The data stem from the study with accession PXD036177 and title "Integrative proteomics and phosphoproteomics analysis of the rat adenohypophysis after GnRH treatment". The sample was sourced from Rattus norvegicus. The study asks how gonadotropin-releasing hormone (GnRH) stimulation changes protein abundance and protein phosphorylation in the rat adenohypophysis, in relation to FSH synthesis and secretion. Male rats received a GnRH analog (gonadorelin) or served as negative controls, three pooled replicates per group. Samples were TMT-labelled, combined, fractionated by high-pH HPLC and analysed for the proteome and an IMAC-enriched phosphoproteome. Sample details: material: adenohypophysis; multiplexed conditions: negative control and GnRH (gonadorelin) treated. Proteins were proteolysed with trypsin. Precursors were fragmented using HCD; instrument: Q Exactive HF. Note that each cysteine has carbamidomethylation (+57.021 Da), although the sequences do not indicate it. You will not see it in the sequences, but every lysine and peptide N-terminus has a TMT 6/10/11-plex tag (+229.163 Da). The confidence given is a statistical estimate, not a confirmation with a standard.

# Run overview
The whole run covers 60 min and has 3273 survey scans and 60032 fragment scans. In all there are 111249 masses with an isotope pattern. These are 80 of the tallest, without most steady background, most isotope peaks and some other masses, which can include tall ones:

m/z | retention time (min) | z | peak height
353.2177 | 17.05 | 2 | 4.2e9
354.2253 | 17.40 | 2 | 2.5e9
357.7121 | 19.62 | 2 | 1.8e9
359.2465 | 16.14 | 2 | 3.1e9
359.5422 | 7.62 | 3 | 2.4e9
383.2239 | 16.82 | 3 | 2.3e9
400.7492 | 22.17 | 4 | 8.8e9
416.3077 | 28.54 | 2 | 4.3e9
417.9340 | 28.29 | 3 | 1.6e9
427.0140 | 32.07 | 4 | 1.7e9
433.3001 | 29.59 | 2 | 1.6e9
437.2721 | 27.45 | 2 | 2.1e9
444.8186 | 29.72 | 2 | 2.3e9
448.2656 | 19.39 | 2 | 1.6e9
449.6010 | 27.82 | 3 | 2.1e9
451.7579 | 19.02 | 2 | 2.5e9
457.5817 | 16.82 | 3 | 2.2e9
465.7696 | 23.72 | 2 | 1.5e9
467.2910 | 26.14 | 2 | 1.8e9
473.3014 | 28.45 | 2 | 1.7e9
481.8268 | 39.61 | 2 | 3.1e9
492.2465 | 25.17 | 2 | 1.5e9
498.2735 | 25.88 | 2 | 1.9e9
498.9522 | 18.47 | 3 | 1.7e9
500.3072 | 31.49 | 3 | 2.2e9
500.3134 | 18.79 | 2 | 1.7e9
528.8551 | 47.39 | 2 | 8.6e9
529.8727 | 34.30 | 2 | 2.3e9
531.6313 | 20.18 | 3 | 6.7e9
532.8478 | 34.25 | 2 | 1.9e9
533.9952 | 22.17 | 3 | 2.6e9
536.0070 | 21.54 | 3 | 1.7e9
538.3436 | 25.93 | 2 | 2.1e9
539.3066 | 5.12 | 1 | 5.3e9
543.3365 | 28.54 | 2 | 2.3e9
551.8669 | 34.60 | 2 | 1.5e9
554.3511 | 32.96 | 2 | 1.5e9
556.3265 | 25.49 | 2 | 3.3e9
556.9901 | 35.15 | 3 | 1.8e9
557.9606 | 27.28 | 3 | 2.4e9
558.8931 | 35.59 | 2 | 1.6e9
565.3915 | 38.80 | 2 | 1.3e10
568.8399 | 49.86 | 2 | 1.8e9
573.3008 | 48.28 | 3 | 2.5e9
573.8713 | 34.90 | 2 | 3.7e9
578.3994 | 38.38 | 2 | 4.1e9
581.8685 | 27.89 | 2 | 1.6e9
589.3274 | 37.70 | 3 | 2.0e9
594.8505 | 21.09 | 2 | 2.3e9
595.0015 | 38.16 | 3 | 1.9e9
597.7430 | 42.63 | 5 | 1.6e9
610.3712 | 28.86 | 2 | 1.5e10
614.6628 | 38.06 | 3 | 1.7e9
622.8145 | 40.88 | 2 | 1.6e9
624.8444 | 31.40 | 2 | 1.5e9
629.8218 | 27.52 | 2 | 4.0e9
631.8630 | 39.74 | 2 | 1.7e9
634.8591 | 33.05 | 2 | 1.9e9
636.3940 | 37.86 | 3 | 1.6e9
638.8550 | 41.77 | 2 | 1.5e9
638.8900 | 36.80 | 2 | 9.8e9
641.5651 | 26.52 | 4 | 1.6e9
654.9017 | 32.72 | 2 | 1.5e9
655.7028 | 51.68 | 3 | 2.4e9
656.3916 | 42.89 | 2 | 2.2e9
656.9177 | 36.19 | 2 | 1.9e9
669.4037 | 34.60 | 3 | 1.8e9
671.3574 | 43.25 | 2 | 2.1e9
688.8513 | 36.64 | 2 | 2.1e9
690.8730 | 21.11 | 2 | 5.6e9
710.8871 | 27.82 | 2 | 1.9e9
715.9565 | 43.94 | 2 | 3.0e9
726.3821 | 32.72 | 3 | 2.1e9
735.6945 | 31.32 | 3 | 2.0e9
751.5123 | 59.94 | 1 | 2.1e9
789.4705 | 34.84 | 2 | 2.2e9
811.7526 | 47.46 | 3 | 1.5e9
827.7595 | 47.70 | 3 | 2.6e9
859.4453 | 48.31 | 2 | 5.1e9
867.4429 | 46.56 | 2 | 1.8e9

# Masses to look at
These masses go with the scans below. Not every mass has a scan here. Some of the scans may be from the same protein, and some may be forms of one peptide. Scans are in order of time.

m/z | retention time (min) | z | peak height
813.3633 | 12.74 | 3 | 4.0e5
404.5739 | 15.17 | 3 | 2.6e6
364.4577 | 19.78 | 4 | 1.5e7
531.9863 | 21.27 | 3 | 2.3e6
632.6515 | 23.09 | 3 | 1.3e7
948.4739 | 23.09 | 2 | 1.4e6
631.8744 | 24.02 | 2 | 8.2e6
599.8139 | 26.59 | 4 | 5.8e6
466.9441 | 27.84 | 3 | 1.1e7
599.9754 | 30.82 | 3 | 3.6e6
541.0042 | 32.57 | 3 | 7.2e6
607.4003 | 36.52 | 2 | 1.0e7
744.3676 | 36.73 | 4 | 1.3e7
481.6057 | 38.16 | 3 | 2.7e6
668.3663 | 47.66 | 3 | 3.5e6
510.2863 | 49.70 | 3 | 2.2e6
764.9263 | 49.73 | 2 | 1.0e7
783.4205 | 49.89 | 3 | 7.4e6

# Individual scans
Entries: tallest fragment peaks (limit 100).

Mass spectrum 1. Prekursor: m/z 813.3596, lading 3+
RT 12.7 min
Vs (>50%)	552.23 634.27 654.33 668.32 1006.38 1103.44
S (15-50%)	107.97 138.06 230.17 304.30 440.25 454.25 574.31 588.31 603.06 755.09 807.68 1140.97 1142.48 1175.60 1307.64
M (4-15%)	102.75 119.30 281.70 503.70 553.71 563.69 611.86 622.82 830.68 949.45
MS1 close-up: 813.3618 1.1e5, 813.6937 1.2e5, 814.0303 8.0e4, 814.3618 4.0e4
Candidates:
* KCCPGNCPPCDQNCGR | 0.90
Peaks accounted for:
634.27 y5
1006.38 y8
503.70 y8^2
1103.44 y9
552.23 y9^2
454.25 b3^2
1175.60 b6
588.31 b6^2
668.32 b7^2
807.68 precursor-17^3
230.17 tag ion

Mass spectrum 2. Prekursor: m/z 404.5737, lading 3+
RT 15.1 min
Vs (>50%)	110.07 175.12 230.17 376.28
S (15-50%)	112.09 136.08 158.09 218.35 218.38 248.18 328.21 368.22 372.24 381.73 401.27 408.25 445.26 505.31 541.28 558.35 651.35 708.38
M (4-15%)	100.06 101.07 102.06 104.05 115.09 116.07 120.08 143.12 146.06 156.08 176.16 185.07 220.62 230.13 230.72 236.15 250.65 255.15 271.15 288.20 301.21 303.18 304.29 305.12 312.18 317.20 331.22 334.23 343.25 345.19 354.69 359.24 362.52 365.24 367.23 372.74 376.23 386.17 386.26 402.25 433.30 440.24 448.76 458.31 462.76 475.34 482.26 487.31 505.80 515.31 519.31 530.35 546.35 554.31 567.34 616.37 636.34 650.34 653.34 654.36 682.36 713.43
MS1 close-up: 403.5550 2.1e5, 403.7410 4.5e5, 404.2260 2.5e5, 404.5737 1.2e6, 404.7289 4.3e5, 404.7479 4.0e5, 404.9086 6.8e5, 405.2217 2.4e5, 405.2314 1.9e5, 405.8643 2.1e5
Candidates:
* SQLLTHQR | 0.50
* SQLITHQR | 0.50
The I/L forms fit the peaks equally well.
Peaks accounted for, assuming the first:
175.12 y1
303.18 y2
440.24 y3
220.62 y3^2
541.28 y4
271.15 y4^2
317.20 b1
445.26 b2
558.35 b3
519.31 b7^2
158.09 y1-17
530.35 a3
101.07 imm. Q
110.07 imm. H
112.09 imm. R-17
230.17 tag ion

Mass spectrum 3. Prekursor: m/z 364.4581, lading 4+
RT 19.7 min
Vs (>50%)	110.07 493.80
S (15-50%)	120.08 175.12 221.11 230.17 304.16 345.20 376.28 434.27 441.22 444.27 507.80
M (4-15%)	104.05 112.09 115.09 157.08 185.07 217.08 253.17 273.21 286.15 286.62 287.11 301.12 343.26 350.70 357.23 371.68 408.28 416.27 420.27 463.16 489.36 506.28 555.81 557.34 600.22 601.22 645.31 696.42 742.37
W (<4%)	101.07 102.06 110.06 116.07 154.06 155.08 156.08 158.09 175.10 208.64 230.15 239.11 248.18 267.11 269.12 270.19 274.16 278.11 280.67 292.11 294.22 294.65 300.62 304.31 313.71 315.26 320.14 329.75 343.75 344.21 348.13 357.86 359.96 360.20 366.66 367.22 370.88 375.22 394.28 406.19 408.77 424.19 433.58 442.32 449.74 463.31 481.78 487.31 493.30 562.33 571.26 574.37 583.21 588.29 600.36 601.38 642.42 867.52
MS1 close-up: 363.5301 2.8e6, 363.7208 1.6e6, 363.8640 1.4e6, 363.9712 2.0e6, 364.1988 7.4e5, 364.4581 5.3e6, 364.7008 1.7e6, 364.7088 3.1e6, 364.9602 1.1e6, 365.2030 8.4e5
Candidates:
* DVLRPGFHER | 0.99
Peaks accounted for:
175.12 y1
304.16 y2
441.22 y3
221.11 y3^2
588.29 y4
294.65 y4^2
645.31 y5
742.37 y6
371.68 y6^2
449.74 y7^2
506.28 y8^2
555.81 y9^2
370.88 y9^3
345.20 b1
444.27 b2
357.23 b4^2
434.27 b6^2
507.80 b7^2
158.09 y1-17
286.15 y2-18
424.19 y3-17
571.26 y4-17
696.42 b4-17
416.27 a2
359.96 precursor-18^4
360.20 precursor-17^4
155.08 int. PG
239.11 int. HE-28
267.11 int. HE
270.19 int. LR
102.06 imm. E
110.07 imm. H
112.09 imm. R-17
120.08 imm. F
230.17 tag ion

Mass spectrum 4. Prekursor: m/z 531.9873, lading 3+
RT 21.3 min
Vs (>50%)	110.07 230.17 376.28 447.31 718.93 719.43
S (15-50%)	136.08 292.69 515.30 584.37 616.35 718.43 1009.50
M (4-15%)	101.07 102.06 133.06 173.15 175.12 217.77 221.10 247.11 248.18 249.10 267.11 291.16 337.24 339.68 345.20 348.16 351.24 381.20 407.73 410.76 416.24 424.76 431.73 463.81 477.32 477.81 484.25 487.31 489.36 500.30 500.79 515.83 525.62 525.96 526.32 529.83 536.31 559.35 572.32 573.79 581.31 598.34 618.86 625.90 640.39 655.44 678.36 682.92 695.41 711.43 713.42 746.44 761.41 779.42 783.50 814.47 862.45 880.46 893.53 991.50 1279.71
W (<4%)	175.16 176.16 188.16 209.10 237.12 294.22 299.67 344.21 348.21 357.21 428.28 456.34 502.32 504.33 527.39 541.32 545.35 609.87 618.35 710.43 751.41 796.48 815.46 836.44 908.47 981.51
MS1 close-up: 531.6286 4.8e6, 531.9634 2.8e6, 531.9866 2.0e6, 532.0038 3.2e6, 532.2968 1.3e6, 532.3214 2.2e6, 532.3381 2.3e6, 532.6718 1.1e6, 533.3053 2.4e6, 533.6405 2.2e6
Candidates:
* KTCPICK | 0.90
Peaks accounted for:
376.28 y1
536.31 y2
746.44 y4
294.22 b1^2
424.76 b3^2
529.83 b5^2
230.17 tag ion
Another precursor seems to contribute: DAVTYTEHAK, 3+, precursor 531.63. Ions: b2 416.24, y2 447.31, b3 515.30, y3 584.37, b4 616.35, y4 713.42, b5 779.42, b6 880.46, b7 1009.50

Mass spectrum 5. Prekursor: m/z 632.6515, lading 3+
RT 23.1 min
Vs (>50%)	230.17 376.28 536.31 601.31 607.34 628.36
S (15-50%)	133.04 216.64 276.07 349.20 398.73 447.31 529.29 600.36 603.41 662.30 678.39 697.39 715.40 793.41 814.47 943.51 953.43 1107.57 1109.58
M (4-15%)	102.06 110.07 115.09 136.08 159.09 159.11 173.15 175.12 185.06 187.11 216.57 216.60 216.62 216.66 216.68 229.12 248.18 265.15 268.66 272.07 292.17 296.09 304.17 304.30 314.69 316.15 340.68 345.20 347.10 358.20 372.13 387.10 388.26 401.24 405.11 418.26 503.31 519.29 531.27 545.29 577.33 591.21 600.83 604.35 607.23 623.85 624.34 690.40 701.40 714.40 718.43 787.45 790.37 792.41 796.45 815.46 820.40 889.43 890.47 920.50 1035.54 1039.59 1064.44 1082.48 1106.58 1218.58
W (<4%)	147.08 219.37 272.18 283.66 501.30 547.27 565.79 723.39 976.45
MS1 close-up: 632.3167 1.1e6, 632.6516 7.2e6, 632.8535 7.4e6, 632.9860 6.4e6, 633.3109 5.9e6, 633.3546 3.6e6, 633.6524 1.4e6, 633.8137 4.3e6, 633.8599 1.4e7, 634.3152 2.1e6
Candidates:
* GNQVSVECDAACK | 0.99
Peaks accounted for:
376.28 y1
536.31 y2
268.66 y2^2
607.34 y3
304.17 y3^2
678.39 y4
793.41 y5
953.43 y6
1082.48 y7
401.24 b2
529.29 b3
628.36 b4
715.40 b5
814.47 b6
943.51 b7
519.29 y2-17
697.39 b5-18
796.45 b6-18
501.30 a3
600.36 a4
159.11 int. VS-28
187.11 int. VS
229.12 int. VE
276.07 int. CD
316.15 int. SVE
347.10 int. CDA
387.10 int. ECD-18
405.11 int. ECD
102.06 imm. E
133.04 imm. C(cam)
230.17 tag ion

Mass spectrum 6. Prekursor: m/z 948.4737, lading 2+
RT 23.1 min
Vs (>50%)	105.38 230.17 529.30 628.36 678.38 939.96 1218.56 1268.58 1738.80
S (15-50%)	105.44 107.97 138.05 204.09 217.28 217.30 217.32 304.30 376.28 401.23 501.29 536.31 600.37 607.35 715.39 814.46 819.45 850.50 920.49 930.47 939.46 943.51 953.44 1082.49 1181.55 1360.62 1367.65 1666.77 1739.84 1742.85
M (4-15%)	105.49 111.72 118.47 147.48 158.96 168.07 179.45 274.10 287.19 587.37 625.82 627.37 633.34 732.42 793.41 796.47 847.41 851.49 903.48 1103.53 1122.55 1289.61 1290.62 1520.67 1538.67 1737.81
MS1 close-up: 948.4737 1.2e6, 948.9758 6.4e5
Same neutral mass as scan 5, in a different charge state and at about the same time. Recurring here: scan 5's b7, y1, y2, y3, y4, y5, y6 and y7.
Candidates:
* GNQVSVECDAACK | 0.99
Peaks accounted for:
376.28 y1
536.31 y2
607.35 y3
678.38 y4
793.41 y5
953.44 y6
1082.49 y7
1181.55 y8
1268.58 y9
1367.65 y10
287.19 b1
401.23 b2
529.30 b3
628.36 b4
715.39 b5
814.46 b6
943.51 b7
1103.53 b8
1218.56 b9
1289.61 b10
1360.62 b11
1520.67 b12
501.29 a3
600.37 a4
939.46 precursor-18^2
939.96 precursor-17^2
230.17 tag ion
1290.62 b10 M+1

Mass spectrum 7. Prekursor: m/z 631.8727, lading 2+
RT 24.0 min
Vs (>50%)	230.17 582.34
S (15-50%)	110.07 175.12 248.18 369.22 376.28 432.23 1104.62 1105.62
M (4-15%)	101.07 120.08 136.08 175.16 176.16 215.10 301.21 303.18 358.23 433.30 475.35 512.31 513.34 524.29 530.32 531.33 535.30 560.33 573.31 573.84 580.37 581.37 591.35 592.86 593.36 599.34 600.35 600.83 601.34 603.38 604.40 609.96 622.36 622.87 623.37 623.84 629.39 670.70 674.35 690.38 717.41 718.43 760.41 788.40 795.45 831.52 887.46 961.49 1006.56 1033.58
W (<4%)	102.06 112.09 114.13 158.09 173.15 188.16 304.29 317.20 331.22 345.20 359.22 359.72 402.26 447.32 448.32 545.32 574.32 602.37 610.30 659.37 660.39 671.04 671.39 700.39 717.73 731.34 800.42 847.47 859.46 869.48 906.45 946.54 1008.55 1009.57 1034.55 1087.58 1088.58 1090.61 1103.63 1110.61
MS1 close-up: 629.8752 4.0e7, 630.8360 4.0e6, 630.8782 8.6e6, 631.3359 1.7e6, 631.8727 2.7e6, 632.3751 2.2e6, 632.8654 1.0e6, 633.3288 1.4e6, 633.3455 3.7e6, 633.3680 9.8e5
Candidates:
* SDLNEVK | 0.95
Peaks accounted for:
376.28 y1
475.35 y2
718.43 y4
359.72 y4^2
831.52 y5
946.54 y6
317.20 b1
432.23 b2
545.32 b3
659.37 b4
788.40 b5
887.46 b6
760.41 a5
622.87 precursor-18^2
623.37 precursor-17^2
102.06 imm. E
230.17 tag ion

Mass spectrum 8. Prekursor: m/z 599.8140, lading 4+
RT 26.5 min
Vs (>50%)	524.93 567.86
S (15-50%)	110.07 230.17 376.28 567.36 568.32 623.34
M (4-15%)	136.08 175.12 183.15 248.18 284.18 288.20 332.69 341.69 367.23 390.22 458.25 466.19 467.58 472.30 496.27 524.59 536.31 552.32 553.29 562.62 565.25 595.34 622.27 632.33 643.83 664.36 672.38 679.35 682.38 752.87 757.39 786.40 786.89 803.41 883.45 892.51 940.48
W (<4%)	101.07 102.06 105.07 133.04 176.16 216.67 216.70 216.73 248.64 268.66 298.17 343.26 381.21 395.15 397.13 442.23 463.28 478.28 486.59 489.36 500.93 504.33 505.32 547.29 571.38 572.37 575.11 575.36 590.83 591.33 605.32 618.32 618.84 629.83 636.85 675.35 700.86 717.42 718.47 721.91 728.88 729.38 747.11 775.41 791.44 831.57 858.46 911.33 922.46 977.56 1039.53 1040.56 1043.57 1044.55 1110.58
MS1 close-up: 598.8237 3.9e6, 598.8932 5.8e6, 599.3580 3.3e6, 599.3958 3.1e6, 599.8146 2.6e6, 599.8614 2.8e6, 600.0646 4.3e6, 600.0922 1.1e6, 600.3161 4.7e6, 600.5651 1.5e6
Candidates:
* HEVSPLPCHAVGPYSCK | 0.99
Peaks accounted for:
376.28 y1
536.31 y2
268.66 y2^2
623.34 y3
786.40 y4
883.45 y5
442.23 y5^2
940.48 y6
1110.58 y8
752.87 y11^2
367.23 b1
496.27 b2
248.64 b2^2
595.34 b3
298.17 b3^2
682.38 b4
341.69 b4^2
390.22 b5^2
892.51 b6
643.83 b9^2
679.35 b10^2
728.88 b11^2
757.39 b12^2
605.32 y3-18
922.46 y6-18
547.29 y8-17^2
664.36 b4-18
332.69 b4-18^2
381.21 b5-18^2
395.15 int. PCH
466.19 int. PCHA
622.27 int. PCHAVG
102.06 imm. E
110.07 imm. H
133.04 imm. C(cam)
136.08 imm. Y
230.17 tag ion
729.38 b11^2 M+1

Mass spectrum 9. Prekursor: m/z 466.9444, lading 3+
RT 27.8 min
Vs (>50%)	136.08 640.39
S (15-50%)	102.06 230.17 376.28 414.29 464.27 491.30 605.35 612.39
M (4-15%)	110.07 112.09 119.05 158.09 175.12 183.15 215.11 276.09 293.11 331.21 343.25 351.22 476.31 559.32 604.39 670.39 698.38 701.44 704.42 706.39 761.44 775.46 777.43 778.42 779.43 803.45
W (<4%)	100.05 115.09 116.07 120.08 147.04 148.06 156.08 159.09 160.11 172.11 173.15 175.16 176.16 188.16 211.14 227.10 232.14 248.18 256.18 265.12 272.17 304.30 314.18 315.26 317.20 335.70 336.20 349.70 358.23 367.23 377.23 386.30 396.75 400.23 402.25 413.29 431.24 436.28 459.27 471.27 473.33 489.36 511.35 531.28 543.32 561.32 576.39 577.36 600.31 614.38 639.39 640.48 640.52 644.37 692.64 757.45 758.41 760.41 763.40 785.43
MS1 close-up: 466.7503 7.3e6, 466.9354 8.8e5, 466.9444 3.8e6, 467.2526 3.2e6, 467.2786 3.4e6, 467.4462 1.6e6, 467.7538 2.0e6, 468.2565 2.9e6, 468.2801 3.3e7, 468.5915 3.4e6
Candidates:
* SFPHPIDK | 0.99
Peaks accounted for:
376.28 y1
491.30 y2
604.39 y3
701.44 y4
351.22 y4^2
317.20 b1
464.27 b2
561.32 b3
698.38 b4
349.70 b4^2
459.27 y6-18^2
777.43 b5-18
436.28 a2
670.39 a4
110.07 imm. H
120.08 imm. F
230.17 tag ion

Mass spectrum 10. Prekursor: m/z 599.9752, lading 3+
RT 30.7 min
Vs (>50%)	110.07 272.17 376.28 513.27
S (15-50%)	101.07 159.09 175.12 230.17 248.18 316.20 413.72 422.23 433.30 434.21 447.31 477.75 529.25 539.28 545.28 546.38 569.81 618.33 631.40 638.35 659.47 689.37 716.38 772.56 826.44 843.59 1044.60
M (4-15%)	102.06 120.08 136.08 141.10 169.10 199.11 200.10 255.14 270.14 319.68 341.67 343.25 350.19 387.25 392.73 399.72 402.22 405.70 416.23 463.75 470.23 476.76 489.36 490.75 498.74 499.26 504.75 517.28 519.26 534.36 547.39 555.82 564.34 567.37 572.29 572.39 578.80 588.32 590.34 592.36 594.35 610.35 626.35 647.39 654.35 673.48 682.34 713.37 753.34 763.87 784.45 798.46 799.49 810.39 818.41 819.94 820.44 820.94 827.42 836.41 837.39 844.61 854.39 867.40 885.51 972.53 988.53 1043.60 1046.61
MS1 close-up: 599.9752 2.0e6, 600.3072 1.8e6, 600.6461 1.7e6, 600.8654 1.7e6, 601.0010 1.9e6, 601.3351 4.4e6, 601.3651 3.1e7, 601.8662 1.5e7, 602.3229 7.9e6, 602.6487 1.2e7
Candidates:
* AN[Deamidated]EHQGIGFLNDPR | 0.98
Peaks accounted for:
175.12 y1
272.17 y2
818.41 y7
988.53 y9
416.23 b2
545.28 b3
682.34 b4
341.67 b4^2
810.39 b5
405.70 b5^2
867.40 b6
434.21 b6^2
490.75 b7^2
519.26 b8^2
763.87 b12^2
255.14 y2-17
517.28 a3
654.35 a4
101.07 imm. Q
102.06 imm. E
110.07 imm. H
120.08 imm. F
230.17 tag ion

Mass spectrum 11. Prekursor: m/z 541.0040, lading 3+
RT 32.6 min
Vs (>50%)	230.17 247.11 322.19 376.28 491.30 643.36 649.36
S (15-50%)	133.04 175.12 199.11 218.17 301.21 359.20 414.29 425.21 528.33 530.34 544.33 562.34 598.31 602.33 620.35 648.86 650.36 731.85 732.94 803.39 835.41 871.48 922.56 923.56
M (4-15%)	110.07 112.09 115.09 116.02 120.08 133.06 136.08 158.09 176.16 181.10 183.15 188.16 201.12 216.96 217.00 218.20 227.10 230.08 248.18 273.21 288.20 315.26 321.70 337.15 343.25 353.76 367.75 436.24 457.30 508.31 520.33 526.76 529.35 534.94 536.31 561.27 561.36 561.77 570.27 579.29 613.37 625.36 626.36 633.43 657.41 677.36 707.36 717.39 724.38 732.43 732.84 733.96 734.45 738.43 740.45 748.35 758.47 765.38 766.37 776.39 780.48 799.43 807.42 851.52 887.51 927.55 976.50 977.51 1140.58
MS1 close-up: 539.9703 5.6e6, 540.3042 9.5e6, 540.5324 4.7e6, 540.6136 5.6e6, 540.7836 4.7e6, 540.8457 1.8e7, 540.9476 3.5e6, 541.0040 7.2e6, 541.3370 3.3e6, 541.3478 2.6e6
Candidates:
* KFPLDGEK | 0.35
* anything else | 0.65
Peaks accounted for:
376.28 y1
562.34 y3
677.36 y4
887.51 y6
367.75 b2^2
530.34 b5^2
544.33 y3-18
120.08 imm. F
230.17 tag ion

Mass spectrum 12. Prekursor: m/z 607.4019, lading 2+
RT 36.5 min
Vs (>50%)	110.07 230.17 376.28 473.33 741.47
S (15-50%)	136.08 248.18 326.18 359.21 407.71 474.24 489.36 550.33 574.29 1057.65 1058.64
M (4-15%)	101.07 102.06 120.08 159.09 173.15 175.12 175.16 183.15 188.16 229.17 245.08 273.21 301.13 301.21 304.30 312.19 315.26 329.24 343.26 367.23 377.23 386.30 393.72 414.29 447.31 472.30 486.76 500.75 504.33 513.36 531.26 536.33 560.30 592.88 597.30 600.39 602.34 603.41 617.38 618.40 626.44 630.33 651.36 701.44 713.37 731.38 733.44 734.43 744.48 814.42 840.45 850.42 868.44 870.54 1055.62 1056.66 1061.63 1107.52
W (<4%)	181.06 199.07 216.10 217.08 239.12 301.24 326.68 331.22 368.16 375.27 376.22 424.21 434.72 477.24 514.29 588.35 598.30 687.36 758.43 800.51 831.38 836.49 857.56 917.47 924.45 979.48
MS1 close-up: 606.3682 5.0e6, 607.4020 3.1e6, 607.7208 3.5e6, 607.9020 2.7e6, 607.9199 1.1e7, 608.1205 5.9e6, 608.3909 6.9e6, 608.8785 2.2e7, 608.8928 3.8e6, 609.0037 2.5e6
Candidates:
* AIVIDPK | 0.99
Peaks accounted for:
376.28 y1
473.33 y2
588.35 y3
701.44 y4
800.51 y5
301.21 b1
414.29 b2
513.36 b3
626.44 b4
741.47 b5
273.21 a1
386.30 a2
230.17 tag ion

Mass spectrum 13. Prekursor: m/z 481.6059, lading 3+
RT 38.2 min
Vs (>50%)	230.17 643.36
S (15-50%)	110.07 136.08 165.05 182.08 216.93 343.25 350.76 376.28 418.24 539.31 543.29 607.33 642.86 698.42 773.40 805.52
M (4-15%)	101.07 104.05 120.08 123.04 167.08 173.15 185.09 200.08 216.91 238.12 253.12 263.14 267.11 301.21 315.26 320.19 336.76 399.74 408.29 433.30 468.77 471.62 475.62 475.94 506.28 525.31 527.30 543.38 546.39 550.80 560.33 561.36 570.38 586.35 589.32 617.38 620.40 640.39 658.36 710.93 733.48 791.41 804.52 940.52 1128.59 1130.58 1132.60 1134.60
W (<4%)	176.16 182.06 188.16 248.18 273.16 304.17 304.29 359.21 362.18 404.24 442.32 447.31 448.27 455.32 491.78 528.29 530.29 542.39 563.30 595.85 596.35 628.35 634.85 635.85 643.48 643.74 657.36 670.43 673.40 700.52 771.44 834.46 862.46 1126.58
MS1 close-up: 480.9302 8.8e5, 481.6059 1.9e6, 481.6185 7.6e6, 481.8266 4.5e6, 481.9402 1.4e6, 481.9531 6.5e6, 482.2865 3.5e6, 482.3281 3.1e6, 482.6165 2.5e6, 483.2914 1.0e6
Candidates:
* AFIHHELLAY | 0.99
Peaks accounted for:
182.08 y1
253.12 y2
301.21 b1
448.27 b2
561.36 b3
698.42 b4
418.24 b5^2
539.31 b7^2
595.85 b8^2
670.43 a4
110.07 imm. H
120.08 imm. F
136.08 imm. Y
230.17 tag ion
596.35 b8^2 M+1

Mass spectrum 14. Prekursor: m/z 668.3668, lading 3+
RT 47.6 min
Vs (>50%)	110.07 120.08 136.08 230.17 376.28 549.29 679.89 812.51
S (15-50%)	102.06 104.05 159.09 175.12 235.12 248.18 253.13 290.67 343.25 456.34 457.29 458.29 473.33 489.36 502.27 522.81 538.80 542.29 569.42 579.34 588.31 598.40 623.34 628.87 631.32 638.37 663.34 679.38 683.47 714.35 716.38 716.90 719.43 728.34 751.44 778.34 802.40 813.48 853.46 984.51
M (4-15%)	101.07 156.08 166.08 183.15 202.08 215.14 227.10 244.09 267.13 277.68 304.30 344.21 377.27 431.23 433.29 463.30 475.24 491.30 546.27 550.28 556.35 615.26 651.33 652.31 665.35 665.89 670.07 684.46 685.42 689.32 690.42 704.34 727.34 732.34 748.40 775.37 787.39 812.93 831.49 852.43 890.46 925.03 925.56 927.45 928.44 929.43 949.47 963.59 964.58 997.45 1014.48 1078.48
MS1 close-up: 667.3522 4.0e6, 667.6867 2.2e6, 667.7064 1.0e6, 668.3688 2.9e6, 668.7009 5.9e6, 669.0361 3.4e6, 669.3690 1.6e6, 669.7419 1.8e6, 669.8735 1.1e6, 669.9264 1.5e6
Candidates:
* LIINELSNVM[Oxidation]EANAAR | 0.99
Peaks accounted for:
175.12 y1
431.23 y4
502.27 y5
631.32 y6
778.34 y7
1078.48 y10
343.25 b1
456.34 b2
569.42 b3
683.47 b4
812.51 b5
652.31 y12-17^2
102.06 imm. E
104.05 imm. M
230.17 tag ion

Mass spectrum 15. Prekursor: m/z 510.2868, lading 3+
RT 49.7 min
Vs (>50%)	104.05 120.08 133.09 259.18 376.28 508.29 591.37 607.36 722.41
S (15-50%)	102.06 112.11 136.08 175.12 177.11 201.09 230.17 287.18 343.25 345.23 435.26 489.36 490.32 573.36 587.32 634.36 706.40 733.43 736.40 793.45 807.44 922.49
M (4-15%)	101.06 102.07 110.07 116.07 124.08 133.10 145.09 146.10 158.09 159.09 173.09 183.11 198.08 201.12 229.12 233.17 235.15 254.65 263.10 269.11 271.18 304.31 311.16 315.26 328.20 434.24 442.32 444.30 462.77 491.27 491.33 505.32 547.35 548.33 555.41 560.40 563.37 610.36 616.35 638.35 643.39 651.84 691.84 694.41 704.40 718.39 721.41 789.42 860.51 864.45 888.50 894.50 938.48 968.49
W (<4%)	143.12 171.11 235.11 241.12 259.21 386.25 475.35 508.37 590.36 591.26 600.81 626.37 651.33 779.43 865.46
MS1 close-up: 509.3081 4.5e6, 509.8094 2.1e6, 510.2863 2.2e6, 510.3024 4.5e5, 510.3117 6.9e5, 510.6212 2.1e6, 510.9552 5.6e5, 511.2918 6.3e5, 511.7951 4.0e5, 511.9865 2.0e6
Candidates:
* IFTMAEVYGIR | 0.99
Peaks accounted for:
175.12 y1
345.23 y3
508.29 y4
254.65 y4^2
607.36 y5
736.40 y6
807.44 y7
938.48 y8
343.25 b1
490.32 b2
591.37 b3
722.41 b4
793.45 b5
922.49 b6
158.09 y1-17
271.18 y2-17
328.20 y3-17
718.39 y6-18
789.42 y7-18
573.36 b3-18
704.40 b4-18
315.26 a1
563.37 a3
694.41 a4
894.50 a6
143.12 int. GI-28
171.11 int. GI
173.09 int. AE-28
201.09 int. AE
201.12 int. EV-28
229.12 int. EV
102.06 imm. E
104.05 imm. M
120.08 imm. F
136.08 imm. Y
230.17 tag ion

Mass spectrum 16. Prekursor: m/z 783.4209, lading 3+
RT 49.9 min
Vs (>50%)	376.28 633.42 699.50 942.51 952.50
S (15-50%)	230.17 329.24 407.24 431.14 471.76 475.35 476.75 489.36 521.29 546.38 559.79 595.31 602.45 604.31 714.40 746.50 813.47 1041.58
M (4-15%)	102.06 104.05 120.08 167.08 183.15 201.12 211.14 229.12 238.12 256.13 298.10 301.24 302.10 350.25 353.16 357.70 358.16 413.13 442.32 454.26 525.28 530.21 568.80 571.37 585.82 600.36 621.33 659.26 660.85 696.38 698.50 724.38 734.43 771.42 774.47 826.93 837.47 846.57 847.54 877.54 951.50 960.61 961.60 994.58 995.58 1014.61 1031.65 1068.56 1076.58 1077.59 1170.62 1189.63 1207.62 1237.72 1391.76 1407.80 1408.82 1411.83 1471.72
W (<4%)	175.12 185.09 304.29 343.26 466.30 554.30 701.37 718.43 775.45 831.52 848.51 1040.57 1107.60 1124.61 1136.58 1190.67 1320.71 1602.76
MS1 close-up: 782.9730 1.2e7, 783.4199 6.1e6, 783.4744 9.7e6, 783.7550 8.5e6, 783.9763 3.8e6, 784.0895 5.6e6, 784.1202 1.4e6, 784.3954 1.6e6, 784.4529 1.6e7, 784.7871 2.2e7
Candidates:
* IENQVEVEADDMISAVK | 0.98
Peaks accounted for:
376.28 y1
475.35 y2
546.38 y3
633.42 y4
746.50 y5
877.54 y6
1107.60 y8
554.30 y8^2
343.26 b1
714.40 b4
813.47 b5
942.51 b6
1041.58 b7
1170.62 b8
1471.72 b11
1602.76 b12
696.38 b4-18
302.10 int. ADD
358.16 int. EVE
431.14 int. EADD
102.06 imm. E
104.05 imm. M
230.17 tag ion

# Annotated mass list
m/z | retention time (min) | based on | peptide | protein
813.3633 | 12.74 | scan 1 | KCCPGNCPPCDQNCGR | Nfxl1
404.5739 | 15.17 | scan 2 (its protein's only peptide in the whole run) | SQLLTHQR (I or L uncertain) | Zfp605 (rests on one peptide)
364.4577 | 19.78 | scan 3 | DVLRPGFHER | Sos1
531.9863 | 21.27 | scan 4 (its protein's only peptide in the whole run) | KTCPICK | Rnf167 (rests on one peptide)
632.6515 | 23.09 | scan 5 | GNQVSVECDAACK | Nfxl1
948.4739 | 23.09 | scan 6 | GNQVSVECDAACK | Nfxl1
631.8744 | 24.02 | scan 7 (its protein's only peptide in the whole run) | SDLNEVK | Nab1 (rests on one peptide)
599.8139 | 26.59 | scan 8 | HEVSPLPCHAVGPYSCK | Nfxl1
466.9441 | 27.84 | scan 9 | SFPHPIDK | Sos1
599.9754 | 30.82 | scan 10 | AN[Deamidated]EHQGIGFLNDPR | Upf1
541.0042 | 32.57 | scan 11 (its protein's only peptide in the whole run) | KFPLDGEK (only a guess) | Krit1, if the peptide is right (rests on one peptide)
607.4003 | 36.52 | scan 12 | AIVIDPK | Cdc27
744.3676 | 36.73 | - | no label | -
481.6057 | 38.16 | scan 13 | AFIHHELLAY | Dnm2
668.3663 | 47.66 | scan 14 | LIINELSNVM[Oxidation]EANAAR | Ipo9
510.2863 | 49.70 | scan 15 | IFTMAEVYGIR | Ipo9
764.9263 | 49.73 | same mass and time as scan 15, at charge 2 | IFTMAEVYGIR | Ipo9
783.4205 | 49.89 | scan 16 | IENQVEVEADDMISAVK | Baz1b

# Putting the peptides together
- Scans 1, 5, 6 and 8: 3 peptides of Nuclear transcription factor, X-box binding-like 1 (Nfxl1, F1LNF3). These scans cover residues 492-507, 653-669 and 870-882 of its 965 residues.
- Scans 3 and 9: 2 peptides of Son of sevenless homolog 1 (Drosophila) (Sos1, A6H9Q3). These scans cover residues 77-84 and 301-310 of its 1319 residues.
- Scans 14 and 15: 2 peptides of Importin 9 (Ipo9, D4A857). These scans cover residues 196-206 and 920-935 of its 1041 residues.